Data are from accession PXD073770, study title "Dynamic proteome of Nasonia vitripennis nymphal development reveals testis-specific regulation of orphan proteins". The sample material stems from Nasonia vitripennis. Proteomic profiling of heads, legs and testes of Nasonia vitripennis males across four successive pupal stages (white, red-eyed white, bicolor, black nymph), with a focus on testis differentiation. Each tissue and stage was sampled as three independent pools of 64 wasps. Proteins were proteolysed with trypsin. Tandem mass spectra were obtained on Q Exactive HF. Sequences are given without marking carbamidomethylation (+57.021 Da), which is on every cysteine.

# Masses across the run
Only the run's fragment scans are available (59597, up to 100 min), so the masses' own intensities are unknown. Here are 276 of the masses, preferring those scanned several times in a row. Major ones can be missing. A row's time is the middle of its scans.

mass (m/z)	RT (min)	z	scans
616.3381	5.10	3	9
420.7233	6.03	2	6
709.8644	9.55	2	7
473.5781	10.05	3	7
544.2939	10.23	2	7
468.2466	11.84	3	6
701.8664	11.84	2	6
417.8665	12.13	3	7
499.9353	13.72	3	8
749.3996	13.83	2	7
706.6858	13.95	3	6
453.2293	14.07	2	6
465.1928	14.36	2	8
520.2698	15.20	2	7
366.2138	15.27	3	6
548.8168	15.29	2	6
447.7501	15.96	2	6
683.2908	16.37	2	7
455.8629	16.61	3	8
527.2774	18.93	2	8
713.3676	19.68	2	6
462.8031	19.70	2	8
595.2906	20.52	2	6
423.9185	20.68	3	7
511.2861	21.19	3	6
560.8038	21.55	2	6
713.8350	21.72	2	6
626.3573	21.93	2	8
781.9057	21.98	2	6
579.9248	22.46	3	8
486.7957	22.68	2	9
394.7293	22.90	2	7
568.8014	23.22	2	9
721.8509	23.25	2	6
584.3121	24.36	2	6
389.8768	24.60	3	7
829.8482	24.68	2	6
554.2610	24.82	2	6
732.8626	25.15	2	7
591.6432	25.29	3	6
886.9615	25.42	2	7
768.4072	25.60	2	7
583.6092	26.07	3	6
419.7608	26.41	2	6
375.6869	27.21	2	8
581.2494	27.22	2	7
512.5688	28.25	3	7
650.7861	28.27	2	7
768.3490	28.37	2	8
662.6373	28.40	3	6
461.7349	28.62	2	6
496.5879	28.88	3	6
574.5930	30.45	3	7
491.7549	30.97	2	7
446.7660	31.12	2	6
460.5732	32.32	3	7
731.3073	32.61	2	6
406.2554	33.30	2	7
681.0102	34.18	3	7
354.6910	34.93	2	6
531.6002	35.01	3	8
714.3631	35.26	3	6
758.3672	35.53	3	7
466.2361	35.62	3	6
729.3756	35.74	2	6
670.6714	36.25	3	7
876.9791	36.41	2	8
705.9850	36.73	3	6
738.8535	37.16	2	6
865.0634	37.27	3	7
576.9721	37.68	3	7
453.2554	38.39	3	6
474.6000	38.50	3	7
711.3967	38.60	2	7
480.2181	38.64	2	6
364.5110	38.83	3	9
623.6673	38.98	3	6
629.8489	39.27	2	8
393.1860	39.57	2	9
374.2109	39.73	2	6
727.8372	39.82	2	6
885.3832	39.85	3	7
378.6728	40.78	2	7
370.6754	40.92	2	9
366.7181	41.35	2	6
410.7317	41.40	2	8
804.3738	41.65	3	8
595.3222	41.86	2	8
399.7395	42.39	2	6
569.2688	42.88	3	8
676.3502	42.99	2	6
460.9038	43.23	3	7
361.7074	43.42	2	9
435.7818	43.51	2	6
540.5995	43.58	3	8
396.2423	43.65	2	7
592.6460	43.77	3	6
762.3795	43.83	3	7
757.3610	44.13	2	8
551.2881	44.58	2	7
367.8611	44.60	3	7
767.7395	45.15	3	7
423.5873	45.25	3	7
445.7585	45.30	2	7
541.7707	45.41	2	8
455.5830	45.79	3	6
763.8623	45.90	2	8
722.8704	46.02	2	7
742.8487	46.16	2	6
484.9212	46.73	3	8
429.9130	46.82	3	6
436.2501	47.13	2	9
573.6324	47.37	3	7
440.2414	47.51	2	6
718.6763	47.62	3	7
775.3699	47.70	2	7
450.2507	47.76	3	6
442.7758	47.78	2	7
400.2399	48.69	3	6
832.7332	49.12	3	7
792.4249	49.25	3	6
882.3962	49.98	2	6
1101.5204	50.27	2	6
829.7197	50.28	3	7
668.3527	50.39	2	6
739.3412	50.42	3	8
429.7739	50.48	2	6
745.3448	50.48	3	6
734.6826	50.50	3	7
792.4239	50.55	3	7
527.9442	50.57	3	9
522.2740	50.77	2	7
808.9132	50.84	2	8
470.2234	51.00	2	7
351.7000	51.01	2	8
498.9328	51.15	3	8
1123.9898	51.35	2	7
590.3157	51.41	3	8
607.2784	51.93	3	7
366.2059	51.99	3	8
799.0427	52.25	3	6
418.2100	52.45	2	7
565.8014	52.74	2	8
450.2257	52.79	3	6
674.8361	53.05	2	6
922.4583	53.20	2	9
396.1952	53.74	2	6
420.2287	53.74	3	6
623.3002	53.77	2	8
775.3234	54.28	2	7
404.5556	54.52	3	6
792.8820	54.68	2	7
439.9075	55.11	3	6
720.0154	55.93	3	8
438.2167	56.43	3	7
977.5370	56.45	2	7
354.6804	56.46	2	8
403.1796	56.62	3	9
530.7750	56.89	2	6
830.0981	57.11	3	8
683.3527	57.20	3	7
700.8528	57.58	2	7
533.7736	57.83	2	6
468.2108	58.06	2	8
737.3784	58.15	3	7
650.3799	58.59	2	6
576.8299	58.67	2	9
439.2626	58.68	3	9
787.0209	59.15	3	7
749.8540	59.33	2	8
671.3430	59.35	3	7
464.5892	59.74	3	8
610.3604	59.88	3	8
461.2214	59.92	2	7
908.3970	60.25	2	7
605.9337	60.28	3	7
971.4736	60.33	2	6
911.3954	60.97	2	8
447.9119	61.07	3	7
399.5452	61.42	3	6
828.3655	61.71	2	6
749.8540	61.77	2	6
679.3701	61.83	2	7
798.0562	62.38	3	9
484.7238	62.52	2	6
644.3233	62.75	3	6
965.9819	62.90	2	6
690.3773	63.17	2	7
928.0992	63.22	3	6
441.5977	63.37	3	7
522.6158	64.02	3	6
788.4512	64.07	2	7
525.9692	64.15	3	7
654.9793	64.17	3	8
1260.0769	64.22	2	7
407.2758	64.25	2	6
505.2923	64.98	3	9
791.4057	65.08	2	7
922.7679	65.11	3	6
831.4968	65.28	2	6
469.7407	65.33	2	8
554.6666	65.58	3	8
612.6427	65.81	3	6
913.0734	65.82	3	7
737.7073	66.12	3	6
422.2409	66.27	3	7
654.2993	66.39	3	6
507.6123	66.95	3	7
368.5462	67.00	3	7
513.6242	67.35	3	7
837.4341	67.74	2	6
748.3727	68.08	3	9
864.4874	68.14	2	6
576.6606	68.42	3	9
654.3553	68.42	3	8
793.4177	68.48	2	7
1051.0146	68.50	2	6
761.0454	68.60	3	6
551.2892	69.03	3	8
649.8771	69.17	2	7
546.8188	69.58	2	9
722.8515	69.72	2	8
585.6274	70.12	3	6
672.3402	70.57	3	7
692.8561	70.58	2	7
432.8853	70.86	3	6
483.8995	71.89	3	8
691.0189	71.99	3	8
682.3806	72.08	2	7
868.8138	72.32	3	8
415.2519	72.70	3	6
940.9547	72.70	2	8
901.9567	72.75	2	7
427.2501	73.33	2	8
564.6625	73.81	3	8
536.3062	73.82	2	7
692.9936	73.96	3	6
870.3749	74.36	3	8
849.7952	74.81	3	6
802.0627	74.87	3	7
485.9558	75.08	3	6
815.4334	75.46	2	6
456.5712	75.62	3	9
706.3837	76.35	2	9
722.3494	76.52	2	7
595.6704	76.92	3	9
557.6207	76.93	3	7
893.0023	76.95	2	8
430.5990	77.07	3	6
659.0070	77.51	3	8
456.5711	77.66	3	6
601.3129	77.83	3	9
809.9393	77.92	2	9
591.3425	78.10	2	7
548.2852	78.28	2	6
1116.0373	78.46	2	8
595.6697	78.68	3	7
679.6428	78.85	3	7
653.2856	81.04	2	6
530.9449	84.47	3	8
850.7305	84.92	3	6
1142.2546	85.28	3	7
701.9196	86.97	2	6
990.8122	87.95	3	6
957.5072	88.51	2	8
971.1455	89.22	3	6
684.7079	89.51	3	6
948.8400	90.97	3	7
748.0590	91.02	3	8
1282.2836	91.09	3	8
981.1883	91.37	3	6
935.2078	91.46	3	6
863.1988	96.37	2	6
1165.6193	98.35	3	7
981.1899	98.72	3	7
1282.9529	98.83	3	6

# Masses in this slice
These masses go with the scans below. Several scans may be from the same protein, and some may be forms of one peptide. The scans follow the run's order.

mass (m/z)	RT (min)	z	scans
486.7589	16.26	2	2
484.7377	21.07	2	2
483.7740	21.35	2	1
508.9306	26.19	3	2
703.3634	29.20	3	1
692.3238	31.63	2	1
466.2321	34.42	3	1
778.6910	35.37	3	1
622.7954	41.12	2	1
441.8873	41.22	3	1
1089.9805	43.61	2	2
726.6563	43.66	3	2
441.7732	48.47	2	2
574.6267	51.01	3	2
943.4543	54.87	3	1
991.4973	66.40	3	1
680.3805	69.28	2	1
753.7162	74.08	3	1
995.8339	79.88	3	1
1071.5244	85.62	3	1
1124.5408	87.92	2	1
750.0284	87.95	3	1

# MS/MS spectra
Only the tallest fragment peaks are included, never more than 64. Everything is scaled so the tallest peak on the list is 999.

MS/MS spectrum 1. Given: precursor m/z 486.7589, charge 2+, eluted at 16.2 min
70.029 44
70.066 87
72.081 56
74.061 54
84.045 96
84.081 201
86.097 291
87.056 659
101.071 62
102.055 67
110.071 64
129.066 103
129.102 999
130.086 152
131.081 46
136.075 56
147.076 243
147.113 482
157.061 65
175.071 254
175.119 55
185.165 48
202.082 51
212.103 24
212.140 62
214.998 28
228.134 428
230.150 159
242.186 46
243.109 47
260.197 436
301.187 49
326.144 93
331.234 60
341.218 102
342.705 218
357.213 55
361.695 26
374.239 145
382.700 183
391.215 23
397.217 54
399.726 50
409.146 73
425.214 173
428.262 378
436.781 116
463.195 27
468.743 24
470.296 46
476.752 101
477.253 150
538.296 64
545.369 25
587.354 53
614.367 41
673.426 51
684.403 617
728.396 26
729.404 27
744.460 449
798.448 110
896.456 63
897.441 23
Peptide call: SSNPNNVIK
Certainty: 95%
Peak assignments:
ion	m/z
y1	147.113
y2	260.197
y5	587.354
y6	684.403
y6 2+	342.705
y7	798.448
y7 2+	399.726
b2	175.071
y1-H2O	129.102
y1-NH3	130.086
y2-H2O	242.186
y7-NH3 2+	391.215
b2-H2O	157.061
a2	147.076
int(NPN)	326.144
int(PNNV)	425.214
int(PNNVI)	538.296
Imm-P	70.066
Imm-V	72.081
Imm-K-NH3	84.081
Imm-L/I	86.097
Imm-N	87.056

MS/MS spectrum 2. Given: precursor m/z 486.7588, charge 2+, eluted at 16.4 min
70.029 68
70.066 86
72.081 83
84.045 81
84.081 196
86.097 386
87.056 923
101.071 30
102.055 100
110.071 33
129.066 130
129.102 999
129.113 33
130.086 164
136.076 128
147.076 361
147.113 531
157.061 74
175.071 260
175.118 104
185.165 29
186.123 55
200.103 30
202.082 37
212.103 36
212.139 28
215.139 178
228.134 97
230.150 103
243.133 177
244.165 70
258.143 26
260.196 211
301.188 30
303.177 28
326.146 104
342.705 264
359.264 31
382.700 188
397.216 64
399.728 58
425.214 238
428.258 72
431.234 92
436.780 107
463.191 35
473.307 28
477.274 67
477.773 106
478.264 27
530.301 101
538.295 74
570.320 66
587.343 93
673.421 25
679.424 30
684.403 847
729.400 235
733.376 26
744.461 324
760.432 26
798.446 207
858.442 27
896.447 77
Same precursor as scan 1 and at about the same time. Recurring here: scan 1's b2, y1, y2, y6, y6 2+, y7 and y7 2+.
Peptide call: SSNPNNVIK
Certainty: 99%
Peak assignments:
ion	m/z
y1	147.113
y2	260.196
y3	359.264
y4	473.307
y6	684.403
y6 2+	342.705
y7	798.446
y7 2+	399.728
b2	175.071
y1-H2O	129.102
y1-NH3	130.086
y5-NH3	570.320
b2-H2O	157.061
a2	147.076
int(NPN)	326.146
int(PNNV)	425.214
int(PNNVI)	538.295
Imm-P	70.066
Imm-V	72.081
Imm-K-NH3	84.081
Imm-L/I	86.097
Imm-N	87.056

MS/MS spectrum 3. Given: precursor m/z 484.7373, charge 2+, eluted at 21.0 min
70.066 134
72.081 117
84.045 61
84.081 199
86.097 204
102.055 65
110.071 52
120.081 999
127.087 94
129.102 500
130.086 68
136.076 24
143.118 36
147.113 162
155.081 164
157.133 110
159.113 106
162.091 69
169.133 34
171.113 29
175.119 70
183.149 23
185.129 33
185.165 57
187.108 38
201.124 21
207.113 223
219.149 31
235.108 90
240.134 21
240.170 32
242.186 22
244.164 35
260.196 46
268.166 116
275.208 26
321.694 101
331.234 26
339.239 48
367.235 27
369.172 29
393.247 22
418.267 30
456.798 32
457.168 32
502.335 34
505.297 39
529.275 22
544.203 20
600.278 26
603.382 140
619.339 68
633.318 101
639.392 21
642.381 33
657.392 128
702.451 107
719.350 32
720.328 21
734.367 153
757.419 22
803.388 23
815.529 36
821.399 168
Peptide call: FSDNSSAIK
Certainty: 99%
Peak assignments:
ion	m/z
y1	147.113
y2	260.196
y3	331.234
y4	418.267
y5	505.297
y6	619.339
y7	734.367
y8	821.399
b2	235.108
y1-H2O	129.102
y1-NH3	130.086
y2-H2O	242.186
y4-NH3 2+	201.124
y8-H2O	803.388
a2	207.113
int(AI-CO)	157.133
int(AI)	185.129
Imm-K-NH3	84.081
Imm-L/I	86.097
Imm-F	120.081
Probably co-isolated: GPLVTGGIKK (2+, m/z 485.31): b2 155.081, b3 268.166, y2 275.208, b4 367.235, y5 502.335, y6 603.382, y7 702.451, y8 815.529

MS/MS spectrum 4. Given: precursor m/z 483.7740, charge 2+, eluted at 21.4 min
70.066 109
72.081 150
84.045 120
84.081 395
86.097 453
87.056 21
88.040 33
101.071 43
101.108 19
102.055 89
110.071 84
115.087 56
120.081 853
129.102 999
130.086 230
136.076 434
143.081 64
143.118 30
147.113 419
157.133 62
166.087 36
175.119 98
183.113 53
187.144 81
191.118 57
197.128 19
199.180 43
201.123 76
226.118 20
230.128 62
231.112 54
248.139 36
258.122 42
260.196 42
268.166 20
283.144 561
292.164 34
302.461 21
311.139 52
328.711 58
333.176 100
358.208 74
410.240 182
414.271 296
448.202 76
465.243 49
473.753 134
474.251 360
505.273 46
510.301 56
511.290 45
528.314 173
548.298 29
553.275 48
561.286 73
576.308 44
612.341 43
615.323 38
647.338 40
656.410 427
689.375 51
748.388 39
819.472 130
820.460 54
Peptide call: FYKNPGLK
Certainty: 99%
Peak assignments:
ion	m/z
y1	147.113
y2	260.196
y4	414.271
y5	528.314
y6	656.410
y6 2+	328.711
y7	819.472
y7 2+	410.240
b2	311.139
b4	553.275
y1-H2O	129.102
y1-NH3	130.086
y5-NH3	511.290
a2	283.144
int(PGL)	268.166
int(YK)	292.164
Imm-P	70.066
Imm-K-NH3	84.081
Imm-L/I	86.097
Imm-N	87.056
Imm-K	101.108
Imm-F	120.081
Imm-Y	136.076

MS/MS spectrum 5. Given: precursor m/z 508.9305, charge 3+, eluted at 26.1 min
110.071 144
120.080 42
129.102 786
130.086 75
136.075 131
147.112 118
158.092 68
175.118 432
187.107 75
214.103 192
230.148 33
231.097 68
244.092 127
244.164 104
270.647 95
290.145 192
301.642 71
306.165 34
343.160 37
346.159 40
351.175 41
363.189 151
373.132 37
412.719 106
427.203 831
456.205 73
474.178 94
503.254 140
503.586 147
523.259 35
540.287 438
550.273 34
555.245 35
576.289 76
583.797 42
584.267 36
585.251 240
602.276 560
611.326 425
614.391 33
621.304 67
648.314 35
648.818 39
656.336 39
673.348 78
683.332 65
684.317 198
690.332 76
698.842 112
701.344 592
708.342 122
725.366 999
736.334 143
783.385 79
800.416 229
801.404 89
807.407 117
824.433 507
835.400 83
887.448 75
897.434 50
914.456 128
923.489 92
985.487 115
Peptide call: KTENEVVNALHDR
Certainty: 99%
Peak assignments:
ion	m/z
y1	175.118
y2	290.145
y3	427.203
y3 2+	214.103
y4	540.287
y4 2+	270.647
y5	611.326
y5 2+	306.165
y6	725.366
y6 2+	363.189
y7	824.433
y7 2+	412.719
y10 2+	583.797
y11 2+	648.314
y12 2+	698.842
b2	230.148
b5	602.276
b5 2+	301.642
b6	701.344
b6 2+	351.175
b7	800.416
b8	914.456
b9	985.487
y1-NH3	158.092
y4-NH3	523.259
y6-NH3	708.342
y7-NH3	807.407
y12-NH3 2+	690.332
b4-NH3	456.205
b5-H2O	584.267
b5-NH3	585.251
b6-H2O	683.332
b6-NH3	684.317
b7-NH3	783.385
b8-NH3	897.434
a6	673.348
precursor-NH3 3+	503.254
int(TE)	231.097
int(EN)	244.092
int(NEV)	343.160
int(ENE)	373.132
int(TENE)	474.178
Imm-H	110.071
precursor-NH3 3+ isotope	503.586
y11 2+ isotope	648.818

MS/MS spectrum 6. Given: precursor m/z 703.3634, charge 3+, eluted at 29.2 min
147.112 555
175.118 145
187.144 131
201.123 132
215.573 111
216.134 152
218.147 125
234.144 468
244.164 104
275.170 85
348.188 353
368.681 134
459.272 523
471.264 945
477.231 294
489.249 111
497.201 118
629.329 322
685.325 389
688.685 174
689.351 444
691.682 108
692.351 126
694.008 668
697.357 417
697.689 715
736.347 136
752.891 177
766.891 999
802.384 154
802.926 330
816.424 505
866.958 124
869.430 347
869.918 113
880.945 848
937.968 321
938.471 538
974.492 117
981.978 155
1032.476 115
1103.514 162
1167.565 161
Peptide call: TLRPTRTDAASSFQVENSK
Certainty: 99%
Peak assignments:
ion	m/z
y1	147.112
y2	234.144
y3	348.188
y4	477.231
y8	938.471
y11	1167.565
y16 2+	869.430
b8 2+	471.264
b12 2+	629.329
b14 2+	766.891
b15 2+	816.424
b16 2+	880.945
b17 2+	937.968
y2-H2O	216.134
a2	187.144
precursor-H2O 3+	697.357
precursor-NH3 3+	697.689

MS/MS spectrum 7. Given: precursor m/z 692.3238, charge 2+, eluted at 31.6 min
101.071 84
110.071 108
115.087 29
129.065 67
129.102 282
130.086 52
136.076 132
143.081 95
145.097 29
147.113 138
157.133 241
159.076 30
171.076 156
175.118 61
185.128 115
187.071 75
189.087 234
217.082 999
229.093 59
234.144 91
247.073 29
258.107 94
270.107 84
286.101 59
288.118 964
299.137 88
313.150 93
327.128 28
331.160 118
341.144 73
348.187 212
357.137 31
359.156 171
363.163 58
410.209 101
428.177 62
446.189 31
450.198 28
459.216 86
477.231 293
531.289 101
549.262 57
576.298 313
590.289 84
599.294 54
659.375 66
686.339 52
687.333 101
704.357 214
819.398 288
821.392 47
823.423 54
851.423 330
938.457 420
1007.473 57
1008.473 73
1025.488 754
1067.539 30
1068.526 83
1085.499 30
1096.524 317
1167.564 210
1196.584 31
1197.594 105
Against scan 6, this peptide measures about 724.44 Da lighter. The peaks in common include that scan's y1, y2, y3, y4, y8 and y11.
Peptide call: TDAASSFQVENSK
Certainty: 99%
Peak assignments:
ion	m/z
y1	147.113
y2	234.144
y3	348.187
y4	477.231
y5	576.298
y6	704.357
y7	851.423
y8	938.457
y9	1025.488
y10	1096.524
y11	1167.564
b2	217.082
b3	288.118
b4	359.156
b5	446.189
y1-H2O	129.102
y1-NH3	130.086
y3-NH3	331.160
y4-H2O	459.216
y6-H2O	686.339
y6-NH3	687.333
y9-H2O	1007.473
b3-H2O	270.107
b4-H2O	341.144
b5-H2O	428.177
a2	189.087
int(AA-CO)	115.087
int(AA)	143.081
int(AS)	159.076
int(DA)	187.071
int(DAA)	258.107
int(SFQ)	363.163
int(SSFQ)	450.198
Imm-Q	101.071

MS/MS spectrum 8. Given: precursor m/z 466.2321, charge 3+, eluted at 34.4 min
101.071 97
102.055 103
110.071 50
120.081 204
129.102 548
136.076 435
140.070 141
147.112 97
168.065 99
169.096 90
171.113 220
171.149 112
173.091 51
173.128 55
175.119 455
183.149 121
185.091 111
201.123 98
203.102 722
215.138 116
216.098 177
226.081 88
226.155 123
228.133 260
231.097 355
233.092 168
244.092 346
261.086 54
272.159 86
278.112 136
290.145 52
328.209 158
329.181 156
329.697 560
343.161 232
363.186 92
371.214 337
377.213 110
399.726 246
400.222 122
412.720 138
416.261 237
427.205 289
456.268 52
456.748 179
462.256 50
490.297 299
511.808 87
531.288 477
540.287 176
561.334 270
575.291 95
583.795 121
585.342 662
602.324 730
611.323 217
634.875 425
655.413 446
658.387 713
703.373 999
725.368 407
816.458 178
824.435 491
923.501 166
Relative to scan 5, the neutral mass is about 128.10 Da lighter. Recurring here: scan 5's y3, y4, y5, y6, y6 2+, y7, y7 2+ and y10 2+.
Peptide call: TENEVVNALHDR
Certainty: 99%
Peak assignments:
ion	m/z
y1	175.119
y2	290.145
y3	427.205
y4	540.287
y5	611.323
y6	725.368
y6 2+	363.186
y7	824.435
y7 2+	412.720
y8	923.501
y8 2+	462.256
y10 2+	583.795
b2	231.097
a2	203.102
int(NEV)	343.161
Imm-E	102.055
Imm-H	110.071
Probably co-isolated: LGTPALTTR (2+, m/z 465.27): b2 171.113, b3 272.159, y3 377.213, y4 490.297, y5 561.334, y6 658.387, y8 816.458

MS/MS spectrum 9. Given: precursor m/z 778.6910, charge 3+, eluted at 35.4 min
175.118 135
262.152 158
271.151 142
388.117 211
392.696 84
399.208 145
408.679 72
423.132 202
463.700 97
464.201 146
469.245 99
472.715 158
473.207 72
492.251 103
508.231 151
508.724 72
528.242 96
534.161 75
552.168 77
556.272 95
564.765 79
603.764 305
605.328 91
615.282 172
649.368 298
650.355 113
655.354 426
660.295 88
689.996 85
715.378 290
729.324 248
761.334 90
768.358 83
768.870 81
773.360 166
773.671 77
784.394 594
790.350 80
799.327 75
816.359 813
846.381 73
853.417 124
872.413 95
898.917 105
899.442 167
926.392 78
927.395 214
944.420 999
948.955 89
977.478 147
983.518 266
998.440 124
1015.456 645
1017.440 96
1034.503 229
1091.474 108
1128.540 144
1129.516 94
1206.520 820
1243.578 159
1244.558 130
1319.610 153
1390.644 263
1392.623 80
Peptide call: RNPTSVECFDLAQSNSEHSR
Certainty: 99%
Peak assignments:
ion	m/z
y1	175.118
y2	262.152
y3	399.208
y5	615.282
y6	729.324
y7	816.359
y7 2+	408.679
y9	1015.456
y9 2+	508.231
y10	1128.540
y10 2+	564.765
y11	1243.578
b2	271.151
b4	469.245
b6	655.354
b7	784.394
b7 2+	392.696
b8	944.420
b8 2+	472.715
b9	1091.474
b10	1206.520
b10 2+	603.764
b11	1319.610
b11 2+	660.295
b12	1390.644
y7-NH3	799.327
y8-H2O	926.392
y8-H2O 2+	463.700
y9-NH3	998.440
b8-NH3	927.395
b8-NH3 2+	464.201
int(CFD)	423.132

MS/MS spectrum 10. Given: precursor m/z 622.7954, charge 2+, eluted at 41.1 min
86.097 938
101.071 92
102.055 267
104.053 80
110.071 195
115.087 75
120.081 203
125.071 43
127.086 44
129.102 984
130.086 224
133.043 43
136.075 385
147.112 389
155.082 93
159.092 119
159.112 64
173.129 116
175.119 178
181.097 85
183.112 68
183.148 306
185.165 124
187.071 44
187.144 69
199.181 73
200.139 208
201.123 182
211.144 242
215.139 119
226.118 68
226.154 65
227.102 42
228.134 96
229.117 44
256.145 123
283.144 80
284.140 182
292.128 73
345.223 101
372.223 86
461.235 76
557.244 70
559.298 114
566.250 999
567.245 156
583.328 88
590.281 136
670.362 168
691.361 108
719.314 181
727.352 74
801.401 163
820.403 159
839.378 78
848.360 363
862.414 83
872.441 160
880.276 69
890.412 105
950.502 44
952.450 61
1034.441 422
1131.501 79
Peptide call: LPWEEEQGEK
Certainty: 99%
Peak assignments:
ion	m/z
y1	147.112
y4	461.235
y5	590.281
y6	719.314
y7	848.360
y8	1034.441
y9	1131.501
y9 2+	566.250
b2	211.144
y1-H2O	129.102
y1-NH3	130.086
y9-H2O 2+	557.244
a2	183.148
int(GE)	187.071
int(PW-CO)	256.145
int(PW)	284.140
Imm-L/I	86.097
Imm-Q	101.071
Imm-E	102.055
Imm-W	159.092

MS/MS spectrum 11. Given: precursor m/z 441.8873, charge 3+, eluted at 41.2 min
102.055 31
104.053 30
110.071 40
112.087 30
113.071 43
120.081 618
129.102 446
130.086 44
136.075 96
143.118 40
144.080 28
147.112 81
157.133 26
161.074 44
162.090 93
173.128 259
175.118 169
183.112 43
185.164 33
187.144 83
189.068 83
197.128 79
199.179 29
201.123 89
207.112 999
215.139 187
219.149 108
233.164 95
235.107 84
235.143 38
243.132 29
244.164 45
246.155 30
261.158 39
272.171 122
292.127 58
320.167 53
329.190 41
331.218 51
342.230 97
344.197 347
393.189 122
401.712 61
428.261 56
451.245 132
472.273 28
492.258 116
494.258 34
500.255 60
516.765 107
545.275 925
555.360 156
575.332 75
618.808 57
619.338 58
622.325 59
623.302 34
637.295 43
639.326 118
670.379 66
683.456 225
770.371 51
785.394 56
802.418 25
Peptide call: SFGMVDAVGQ(deam)RR
Certainty: 98%
Peak assignments:
ion	m/z
y1	175.118
y2	331.218
y6 2+	344.197
y7	802.418
y7 2+	401.712
y8 2+	451.245
y9 2+	516.765
y10 2+	545.275
y11 2+	618.808
b2	235.107
b3	292.127
y4-NH3	500.255
y7-NH3	785.394
a2	207.112
int(GM-CO)	161.074
int(GM)	189.068
Imm-M	104.053
Imm-R-NH3	112.087
Imm-F	120.081

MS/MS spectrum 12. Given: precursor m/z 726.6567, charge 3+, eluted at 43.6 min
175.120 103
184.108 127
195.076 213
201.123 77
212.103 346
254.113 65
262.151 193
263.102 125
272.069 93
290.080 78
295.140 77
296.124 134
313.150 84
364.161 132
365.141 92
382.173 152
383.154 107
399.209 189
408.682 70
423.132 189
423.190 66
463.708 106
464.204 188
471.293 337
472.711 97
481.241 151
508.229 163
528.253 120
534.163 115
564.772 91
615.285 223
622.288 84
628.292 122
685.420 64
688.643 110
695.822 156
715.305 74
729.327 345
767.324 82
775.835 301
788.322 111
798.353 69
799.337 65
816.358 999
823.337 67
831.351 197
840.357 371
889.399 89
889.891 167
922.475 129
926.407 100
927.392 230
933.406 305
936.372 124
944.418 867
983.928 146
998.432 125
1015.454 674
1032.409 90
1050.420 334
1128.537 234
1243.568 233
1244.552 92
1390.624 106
Against scan 9, the neutral mass is about 156.10 Da lighter. Shared peaks include that scan's y6, y7, y7 2+, y9, y9 2+, y10, y10 2+ and y11. Shifted by that mass: scan 9's b4 to 313.150 (b3 here), b7 to 628.292 (b6 here), b8 to 788.322 (b7 here), b10 to 1050.420 (b9 here).
Peptide call: NPTSVECFDLAQSNSEHSR
Certainty: 98%
Peak assignments:
ion	m/z
y1	175.120
y2	262.151
y3	399.209
y4	528.253
y5	615.285
y6	729.327
y7	816.358
y7 2+	408.682
y8	944.418
y8 2+	472.711
y9	1015.454
y9 2+	508.229
y10	1128.537
y10 2+	564.772
y11	1243.568
y11 2+	622.288
y12	1390.624
y12 2+	695.822
y13 2+	775.835
y14 2+	840.357
y15 2+	889.891
y16 2+	933.406
y17 2+	983.928
y18 3+	688.643
b2	212.103
b3	313.150
b6	628.292
b7	788.322
b9	1050.420
y7-H2O	798.353
y7-NH3	799.337
y8-H2O	926.407
y8-NH3	927.392
y8-H2O 2+	463.708
y8-NH3 2+	464.204
y9-NH3	998.432
y13-NH3 2+	767.324
y14-H2O 2+	831.351
b2-NH3	195.076
b3-H2O	295.140
b3-NH3	296.124
b4-H2O	382.173
b4-NH3	383.154
b5-H2O	481.241
b9-H2O	1032.409
a2	184.108
int(FD)	263.102
int(EC-H2O)	272.069
int(EC)	290.080
int(CFD)	423.132

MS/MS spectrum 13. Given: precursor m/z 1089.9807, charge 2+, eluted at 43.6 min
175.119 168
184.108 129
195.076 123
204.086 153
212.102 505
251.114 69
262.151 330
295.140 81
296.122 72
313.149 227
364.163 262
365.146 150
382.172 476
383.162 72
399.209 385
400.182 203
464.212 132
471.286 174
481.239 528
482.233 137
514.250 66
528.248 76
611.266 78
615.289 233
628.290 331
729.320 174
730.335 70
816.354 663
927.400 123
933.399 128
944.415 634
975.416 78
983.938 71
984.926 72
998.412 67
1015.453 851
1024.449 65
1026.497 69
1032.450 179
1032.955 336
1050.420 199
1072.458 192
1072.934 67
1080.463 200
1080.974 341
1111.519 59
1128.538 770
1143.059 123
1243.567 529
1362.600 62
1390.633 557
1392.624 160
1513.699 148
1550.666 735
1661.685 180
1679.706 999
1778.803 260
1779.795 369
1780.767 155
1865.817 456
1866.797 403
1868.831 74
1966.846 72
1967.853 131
Peptide call: NPTSVECFDLAQSNSEHSR at M+1
Certainty: 99%
Peak assignments:
ion	m/z
y1	175.119
y2	262.151
y3	399.209
y4	528.248
y5	615.289
y6	729.320
y7	816.354
y8	944.415
y9	1015.453
y10	1128.538
y11	1243.567
y12	1390.633
y13	1550.666
y14	1679.706
y16	1865.817
y16 2+	933.399
y17	1966.846
y17 2+	983.938
y18 2+	1032.450
b2	212.102
b3	313.149
b4	400.182
b6	628.290
b9	1050.420
b12	1362.600
y8-NH3	927.400
y10-NH3	1111.519
y14-H2O	1661.685
y17-NH3 2+	975.416
b2-NH3	195.076
b3-H2O	295.140
b3-NH3	296.122
b4-H2O	382.172
b4-NH3	383.162
b5-H2O	481.239
b6-NH3	611.266
a2	184.108
precursor-H2O 2+	1080.463
precursor-NH3 2+	1080.974
int(PTSVE)	514.250
y18 2+ isotope	1032.955
y17 isotope	1967.853

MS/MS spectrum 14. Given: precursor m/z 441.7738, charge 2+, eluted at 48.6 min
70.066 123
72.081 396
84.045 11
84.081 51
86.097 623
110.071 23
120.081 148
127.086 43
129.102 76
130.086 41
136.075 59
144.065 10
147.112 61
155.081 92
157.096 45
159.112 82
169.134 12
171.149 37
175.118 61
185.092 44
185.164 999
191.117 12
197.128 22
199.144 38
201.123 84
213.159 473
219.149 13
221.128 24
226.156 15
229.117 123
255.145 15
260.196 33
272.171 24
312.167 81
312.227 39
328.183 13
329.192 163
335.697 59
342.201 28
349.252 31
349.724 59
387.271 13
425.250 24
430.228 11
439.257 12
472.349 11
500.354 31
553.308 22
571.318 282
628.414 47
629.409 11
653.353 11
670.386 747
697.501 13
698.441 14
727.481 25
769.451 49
Peptide call: LVVEIGPR
Certainty: 99%
Peak assignments:
ion	m/z
y1	175.118
y2	272.171
y3	329.192
y5	571.318
y6	670.386
y6 2+	335.697
y7	769.451
b2	213.159
b3	312.227
y2-NH3	255.145
y3-NH3	312.167
y4-NH3	425.250
y5-H2O	553.308
a2	185.164
int(GP-CO)	127.086
int(GP)	155.081
int(VV-CO)	171.149
int(VV)	199.144
int(VE-CO)	201.123
int(VE)	229.117
int(VVE)	328.183
int(VEI)	342.201
Imm-P	70.066
Imm-V	72.081
Imm-E-H2O	84.045
Imm-L/I	86.097

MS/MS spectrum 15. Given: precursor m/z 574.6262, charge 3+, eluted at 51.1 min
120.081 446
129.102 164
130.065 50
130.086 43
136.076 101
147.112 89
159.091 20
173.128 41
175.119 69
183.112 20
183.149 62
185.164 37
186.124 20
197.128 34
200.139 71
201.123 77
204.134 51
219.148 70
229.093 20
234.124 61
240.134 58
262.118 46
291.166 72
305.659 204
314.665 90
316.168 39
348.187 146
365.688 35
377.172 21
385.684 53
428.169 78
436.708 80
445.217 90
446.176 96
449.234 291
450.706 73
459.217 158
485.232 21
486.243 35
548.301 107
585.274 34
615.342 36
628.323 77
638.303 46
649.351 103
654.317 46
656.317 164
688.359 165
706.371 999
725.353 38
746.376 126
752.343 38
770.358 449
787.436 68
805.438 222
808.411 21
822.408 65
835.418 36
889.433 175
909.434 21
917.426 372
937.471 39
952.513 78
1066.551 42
Peptide call: ERCPINFVGTVTGSGK
Certainty: 99%
Peak assignments:
ion	m/z
y1	147.112
y2	204.134
y3	291.166
y4	348.187
y5	449.234
y6	548.301
y7	649.351
y8	706.371
y9	805.438
y10	952.513
y11	1066.551
b3	446.176
b5	656.317
b6	770.358
b6 2+	385.684
b7	917.426
b7 2+	459.217
y1-H2O	129.102
y1-NH3	130.086
y2-H2O	186.124
y8-H2O	688.359
y9-H2O	787.436
b3-H2O	428.169
b5-H2O	638.303
b6-H2O	752.343
b6-NH3 2+	377.172
b7-NH3 2+	450.706
a5	628.323
a7	889.433
int(TV-CO)	173.128
int(TV-H2O)	183.112
int(TV)	201.123
int(NF-CO)	234.124
int(NF)	262.118
Imm-F	120.081

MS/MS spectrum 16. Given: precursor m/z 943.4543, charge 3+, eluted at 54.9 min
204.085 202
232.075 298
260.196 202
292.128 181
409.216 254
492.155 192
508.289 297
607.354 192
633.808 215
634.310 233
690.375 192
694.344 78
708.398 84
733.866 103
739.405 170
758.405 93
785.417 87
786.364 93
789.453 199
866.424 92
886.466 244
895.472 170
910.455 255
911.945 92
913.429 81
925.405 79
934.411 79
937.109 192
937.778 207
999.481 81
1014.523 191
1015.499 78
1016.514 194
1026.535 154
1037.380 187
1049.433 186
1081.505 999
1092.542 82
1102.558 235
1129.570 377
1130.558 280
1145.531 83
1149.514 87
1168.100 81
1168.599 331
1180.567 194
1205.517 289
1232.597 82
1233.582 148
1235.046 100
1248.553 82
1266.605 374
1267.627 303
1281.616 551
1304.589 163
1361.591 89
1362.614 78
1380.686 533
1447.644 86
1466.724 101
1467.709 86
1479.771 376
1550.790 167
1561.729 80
Peptide call: ACMEMGDKNPILSIHDQGAGGNGNVLK at M+2
Certainty: 99%
Peak assignments:
ion	m/z
y2	260.196
y8	758.405
y10	886.466
y11	1014.523
y12	1129.570
y13	1266.605
y13 2+	633.808
y15	1466.724
y15 2+	733.866
y18 2+	895.472
y22 2+	1102.558
y23 2+	1168.100
y24 2+	1232.597
b2	232.075
b4	492.155
b9	1037.380
b13	1447.644
precursor-NH3 3+	937.109
y13 2+ isotope	634.310
y23 2+ isotope	1168.599

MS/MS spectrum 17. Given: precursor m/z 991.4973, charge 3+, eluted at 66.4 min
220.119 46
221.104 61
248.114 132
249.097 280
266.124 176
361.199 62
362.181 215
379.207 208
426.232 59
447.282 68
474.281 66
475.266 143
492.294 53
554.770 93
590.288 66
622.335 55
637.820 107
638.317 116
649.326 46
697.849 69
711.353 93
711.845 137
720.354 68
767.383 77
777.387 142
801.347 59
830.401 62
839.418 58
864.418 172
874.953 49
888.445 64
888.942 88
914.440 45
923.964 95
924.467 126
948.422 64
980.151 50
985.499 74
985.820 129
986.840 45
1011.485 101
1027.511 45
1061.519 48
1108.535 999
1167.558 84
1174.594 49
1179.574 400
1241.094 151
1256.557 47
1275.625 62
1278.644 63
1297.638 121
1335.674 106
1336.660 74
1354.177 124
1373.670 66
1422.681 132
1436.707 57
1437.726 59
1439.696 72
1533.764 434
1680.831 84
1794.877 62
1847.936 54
Peptide call: QHLIFTAETHNFPTGVAPFSGATTGTGGR
Certainty: 99%
Peak assignments:
ion	m/z
y7	649.326
y8	720.354
y9	777.387
y10	864.418
y11	1011.485
y12	1108.535
y12 2+	554.770
y13	1179.574
y13 2+	590.288
y14	1278.644
y15	1335.674
y16	1436.707
y17	1533.764
y17 2+	767.383
y18	1680.831
y19	1794.877
y24 2+	1167.558
y25 2+	1241.094
y26 2+	1297.638
y27 2+	1354.177
b2	266.124
b3	379.207
b4	492.294
b12	1439.696
b2-H2O	248.114
b2-NH3	249.097
b3-H2O	361.199
b3-NH3	362.181
b4-H2O	474.281
b4-NH3	475.266
b5-NH3	622.335
b11-NH3	1275.625
b11-H2O 2+	637.820
b11-NH3 2+	638.317
b12-H2O 2+	711.353
b12-NH3 2+	711.845
b16-H2O 2+	888.445
b16-NH3 2+	888.942
b17-H2O 2+	923.964
b17-NH3 2+	924.467
precursor-H2O 3+	985.499
precursor-NH3 3+	985.820
int(PTGVA)	426.232

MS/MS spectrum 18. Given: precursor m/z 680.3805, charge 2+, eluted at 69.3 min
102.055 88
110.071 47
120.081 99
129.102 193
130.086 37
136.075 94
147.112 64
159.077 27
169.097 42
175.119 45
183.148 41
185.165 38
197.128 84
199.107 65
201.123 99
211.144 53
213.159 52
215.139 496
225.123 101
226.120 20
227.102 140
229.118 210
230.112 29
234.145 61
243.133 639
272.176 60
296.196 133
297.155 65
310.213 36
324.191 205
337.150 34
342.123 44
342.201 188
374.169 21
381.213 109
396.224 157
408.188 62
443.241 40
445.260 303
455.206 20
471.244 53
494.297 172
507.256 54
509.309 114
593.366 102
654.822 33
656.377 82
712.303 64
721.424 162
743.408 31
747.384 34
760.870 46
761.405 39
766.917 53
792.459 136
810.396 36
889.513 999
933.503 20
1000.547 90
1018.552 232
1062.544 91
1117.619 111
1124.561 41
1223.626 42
Peptide call: ELVEPAGAVIFSK
Certainty: 99%
Peak assignments:
ion	m/z
y1	147.112
y2	234.145
y3	381.213
y4	494.297
y5	593.366
y7	721.424
y8	792.459
y9	889.513
y9 2+	445.260
y10	1018.552
y11	1117.619
b2	243.133
b3	342.201
b4	471.244
y1-H2O	129.102
y1-NH3	130.086
y10-H2O	1000.547
b2-H2O	225.123
b3-H2O	324.191
a1	102.055
a2	215.139
int(PA)	169.097
int(LV-CO)	185.165
int(EP-CO)	199.107
int(VE-CO)	201.123
int(LV)	213.159
int(PAG)	226.120
int(EP)	227.102
int(VE)	229.118
int(PAGA)	297.155
int(PAGAV)	396.224
int(PAGAVI)	509.309
Imm-F	120.081

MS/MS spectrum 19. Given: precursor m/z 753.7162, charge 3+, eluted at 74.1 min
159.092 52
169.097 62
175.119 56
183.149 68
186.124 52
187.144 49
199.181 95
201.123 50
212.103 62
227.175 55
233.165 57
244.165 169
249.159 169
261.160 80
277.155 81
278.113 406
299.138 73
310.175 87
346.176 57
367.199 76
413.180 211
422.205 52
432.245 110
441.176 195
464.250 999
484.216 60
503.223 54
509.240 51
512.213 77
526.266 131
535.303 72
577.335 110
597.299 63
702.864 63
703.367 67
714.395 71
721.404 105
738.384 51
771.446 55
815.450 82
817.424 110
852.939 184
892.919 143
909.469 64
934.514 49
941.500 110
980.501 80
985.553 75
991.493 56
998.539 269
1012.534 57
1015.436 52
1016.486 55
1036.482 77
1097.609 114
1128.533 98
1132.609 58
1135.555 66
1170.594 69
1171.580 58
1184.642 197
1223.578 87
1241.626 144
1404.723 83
Peptide call: GGYYIAGTAGYSVGNLHIPGYK at M+1
Certainty: 99%
Peak assignments:
ion	m/z
y2	310.175
y3	367.199
y4	464.250
y5	577.335
y6	714.395
y9	998.539
y10	1097.609
y11	1184.642
y13	1404.723
y13 2+	702.864
y14 2+	738.384
y16 2+	817.424
y17 2+	852.939
b3	278.113
b4	441.176
a4	413.180
int(YI-CO)	249.159
int(YI)	277.155
y13 2+ isotope	703.367

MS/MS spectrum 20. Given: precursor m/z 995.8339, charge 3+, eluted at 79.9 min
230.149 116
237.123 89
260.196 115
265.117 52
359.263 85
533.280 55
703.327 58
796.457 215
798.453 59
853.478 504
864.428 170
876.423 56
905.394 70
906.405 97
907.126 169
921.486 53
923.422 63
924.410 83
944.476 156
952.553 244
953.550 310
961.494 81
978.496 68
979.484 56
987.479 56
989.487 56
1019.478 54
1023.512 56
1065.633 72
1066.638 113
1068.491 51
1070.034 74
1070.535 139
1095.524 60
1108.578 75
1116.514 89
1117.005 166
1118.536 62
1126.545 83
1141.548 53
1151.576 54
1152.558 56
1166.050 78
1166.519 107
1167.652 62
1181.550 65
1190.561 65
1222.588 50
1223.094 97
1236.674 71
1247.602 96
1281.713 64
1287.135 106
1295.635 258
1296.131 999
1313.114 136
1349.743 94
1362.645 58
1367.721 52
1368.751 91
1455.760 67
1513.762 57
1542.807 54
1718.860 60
Peptide call: YTKPIETFDHGFRPEEWFEVDVLK at M+3
Certainty: 85%
Also possible: other [15%]
Peak assignments:
ion	m/z
y2	260.196
y3	359.263
y15 2+	944.476
y19 2+	1190.561
y21 2+	1295.635
b2	265.117
b9	1095.524
y19-H2O 2+	1181.550
a2	237.123
y21 2+ isotope	1296.131

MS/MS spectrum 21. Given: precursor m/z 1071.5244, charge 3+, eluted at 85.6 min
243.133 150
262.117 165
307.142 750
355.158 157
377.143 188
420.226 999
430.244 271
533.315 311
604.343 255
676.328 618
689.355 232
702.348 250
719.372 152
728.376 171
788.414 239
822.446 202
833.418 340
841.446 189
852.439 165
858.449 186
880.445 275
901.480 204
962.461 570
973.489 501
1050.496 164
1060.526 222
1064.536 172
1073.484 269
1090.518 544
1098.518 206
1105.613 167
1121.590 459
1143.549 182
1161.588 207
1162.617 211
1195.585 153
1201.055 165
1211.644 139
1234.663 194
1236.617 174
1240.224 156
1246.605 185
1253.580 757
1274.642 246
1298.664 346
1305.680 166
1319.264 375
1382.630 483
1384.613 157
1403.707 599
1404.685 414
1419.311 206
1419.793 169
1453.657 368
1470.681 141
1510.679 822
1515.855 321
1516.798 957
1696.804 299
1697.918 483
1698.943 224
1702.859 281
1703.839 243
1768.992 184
Peptide call: KFDLGDPSISTLELWGAEYQENDAILCK
Certainty: 99%
Peak assignments:
ion	m/z
y2	307.142
y3	420.226
y4	533.315
y5	604.343
y6	719.372
y7	833.418
y8	962.461
y9	1090.518
y10	1253.580
y11	1382.630
y12	1453.657
y13	1510.679
b6	676.328
b9	973.489
b10	1060.526
b11	1161.588
b12	1274.642
b13	1403.707
b13 2+	702.348
b14	1516.798
b15	1702.859
b16 2+	880.445
y9-NH3	1073.484
b11-H2O	1143.549
int(LE)	243.133

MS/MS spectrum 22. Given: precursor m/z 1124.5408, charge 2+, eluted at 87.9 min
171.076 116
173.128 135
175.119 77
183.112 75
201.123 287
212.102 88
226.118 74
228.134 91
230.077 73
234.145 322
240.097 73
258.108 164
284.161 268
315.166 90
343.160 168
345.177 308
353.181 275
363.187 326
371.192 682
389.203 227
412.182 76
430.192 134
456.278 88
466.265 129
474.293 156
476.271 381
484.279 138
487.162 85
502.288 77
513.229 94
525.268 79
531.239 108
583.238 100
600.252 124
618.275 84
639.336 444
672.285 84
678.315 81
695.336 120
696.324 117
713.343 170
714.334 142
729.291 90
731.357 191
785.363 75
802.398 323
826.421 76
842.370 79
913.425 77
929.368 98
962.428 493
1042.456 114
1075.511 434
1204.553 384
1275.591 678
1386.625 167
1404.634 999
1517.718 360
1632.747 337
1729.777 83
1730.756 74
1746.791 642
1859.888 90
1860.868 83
Peptide call: ISTSINDIEAELCYYIESK
Certainty: 99%
Peak assignments:
ion	m/z
y2	234.145
y3	363.187
y4	476.271
y5	639.336
y6	802.398
y7	962.428
y8	1075.511
y9	1204.553
y10	1275.591
y11	1404.634
y12	1517.718
y13	1632.747
y14	1746.791
y15	1859.888
b2	201.123
b4	389.203
b5	502.288
b7	731.357
y3-H2O	345.177
y11-H2O	1386.625
b2-H2O	183.112
b3-H2O	284.161
b4-H2O	371.192
b5-H2O	484.279
b7-H2O	713.343
b7-NH3	714.334
a2	173.128
a5	474.293
int(IN)	228.134
int(ND)	230.077
int(SIN)	315.166
int(IND)	343.160
int(SIND)	430.192
int(CYY)	487.162
int(LCYY)	600.252

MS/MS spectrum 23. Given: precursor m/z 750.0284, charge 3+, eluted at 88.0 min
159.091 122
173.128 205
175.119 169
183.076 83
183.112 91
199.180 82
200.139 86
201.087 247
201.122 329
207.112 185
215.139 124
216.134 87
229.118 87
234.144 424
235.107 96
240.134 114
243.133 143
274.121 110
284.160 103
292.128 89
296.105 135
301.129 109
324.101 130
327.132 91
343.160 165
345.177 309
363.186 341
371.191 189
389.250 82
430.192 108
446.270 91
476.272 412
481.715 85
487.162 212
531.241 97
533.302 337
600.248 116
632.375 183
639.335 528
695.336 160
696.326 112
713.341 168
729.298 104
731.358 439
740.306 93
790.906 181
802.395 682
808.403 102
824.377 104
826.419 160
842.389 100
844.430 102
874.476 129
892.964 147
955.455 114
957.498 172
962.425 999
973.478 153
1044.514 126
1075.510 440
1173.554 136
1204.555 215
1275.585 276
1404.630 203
Same neutral mass as scan 22, in a different charge state and at about the same time. The peaks in common include that scan's y4, y5, y6, y7, y8, y9, y10 and y11.
Peptide call: ISTSINDIEAELCYYIESK
Certainty: 99%
Peak assignments:
ion	m/z
y2	234.144
y3	363.186
y4	476.272
y5	639.335
y6	802.395
y7	962.425
y7 2+	481.715
y8	1075.510
y9	1204.555
y10	1275.585
y11	1404.630
b2	201.122
b7	731.358
b8	844.430
b9	973.478
b10	1044.514
b11	1173.554
y2-H2O	216.134
y3-H2O	345.177
b2-H2O	183.112
b3-H2O	284.160
b4-H2O	371.191
b7-H2O	713.341
b8-H2O	826.419
b9-H2O	955.455
a2	173.128
int(EA-H2O)	183.076
int(EA)	201.087
int(IE-CO)	215.139
int(DI)	229.118
int(IE)	243.133
int(LC)	274.121
int(CY-CO)	296.105
int(CY)	324.101
int(YY)	327.132
int(IND)	343.160
int(SIND)	430.192
int(CYY)	487.162
int(LCYY)	600.248

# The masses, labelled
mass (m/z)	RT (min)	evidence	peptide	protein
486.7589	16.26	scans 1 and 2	SSNPNNVIK	Phosphoribosylformylglycinamidine synthase (A0A7M7QV66)
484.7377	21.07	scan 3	FSDNSSAIK	Phosphoribosylformylglycinamidine synthase (A0A7M7QV66)
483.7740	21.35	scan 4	FYKNPGLK	Phosphoribosylformylglycinamidine synthase (A0A7M7QV66)
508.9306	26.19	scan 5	KTENEVVNALHDR	Phosphoribosylformylglycinamidine synthase (A0A7M7QV66)
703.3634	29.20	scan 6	TLRPTRTDAASSFQVENSK	Phosphoribosylformylglycinamidine synthase (A0A7M7QV66)
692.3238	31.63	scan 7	TDAASSFQVENSK	Phosphoribosylformylglycinamidine synthase (A0A7M7QV66)
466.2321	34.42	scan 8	TENEVVNALHDR	Phosphoribosylformylglycinamidine synthase (A0A7M7QV66)
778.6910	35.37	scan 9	RNPTSVECFDLAQSNSEHSR	Phosphoribosylformylglycinamidine synthase (A0A7M7QV66)
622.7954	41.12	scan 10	LPWEEEQGEK	Phosphoribosylformylglycinamidine synthase (A0A7M7QV66)
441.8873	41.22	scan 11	SFGMVDAVGQ(deam)RR	Phosphoribosylformylglycinamidine synthase (A0A7M7QV66)
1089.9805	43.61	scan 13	NPTSVECFDLAQSNSEHSR at M+1	Phosphoribosylformylglycinamidine synthase (A0A7M7QV66)
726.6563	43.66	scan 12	NPTSVECFDLAQSNSEHSR	Phosphoribosylformylglycinamidine synthase (A0A7M7QV66)
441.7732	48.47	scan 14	LVVEIGPR	Phosphoribosylformylglycinamidine synthase (A0A7M7QV66)
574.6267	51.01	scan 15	ERCPINFVGTVTGSGK	Phosphoribosylformylglycinamidine synthase (A0A7M7QV66)
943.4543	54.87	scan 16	ACMEMGDKNPILSIHDQGAGGNGNVLK at M+2	Phosphoribosylformylglycinamidine synthase (A0A7M7QV66)
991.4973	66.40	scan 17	QHLIFTAETHNFPTGVAPFSGATTGTGGR	Phosphoribosylformylglycinamidine synthase (A0A7M7QV66)
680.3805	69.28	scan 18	ELVEPAGAVIFSK	Phosphoribosylformylglycinamidine synthase (A0A7M7QV66)
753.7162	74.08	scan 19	GGYYIAGTAGYSVGNLHIPGYK at M+1	Phosphoribosylformylglycinamidine synthase (A0A7M7QV66)
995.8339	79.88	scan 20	YTKPIETFDHGFRPEEWFEVDVLK at M+3	Phosphoribosylformylglycinamidine synthase (A0A7M7QV66)
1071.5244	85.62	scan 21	KFDLGDPSISTLELWGAEYQENDAILCK	Phosphoribosylformylglycinamidine synthase (A0A7M7QV66)
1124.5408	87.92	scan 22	ISTSINDIEAELCYYIESK	Phosphoribosylformylglycinamidine synthase (A0A7M7QV66)
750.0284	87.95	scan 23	ISTSINDIEAELCYYIESK	Phosphoribosylformylglycinamidine synthase (A0A7M7QV66)

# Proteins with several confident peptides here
- Scans 1, 2, 3, 4, 5, 6, 7, 8, 9, 10, 11, 12, 13, 14, 15, 16, 17, 18, 19, 20, 21, 22 and 23: 20 peptides of Phosphoribosylformylglycinamidine synthase (A0A7M7QV66). These scans cover residues 6-13, 27-45, 80-87, 130-142, 148-171, 206-225, 254-271, 277-324, 334-365, 405-416, 499-566 and 580-595 of its 1324 residues.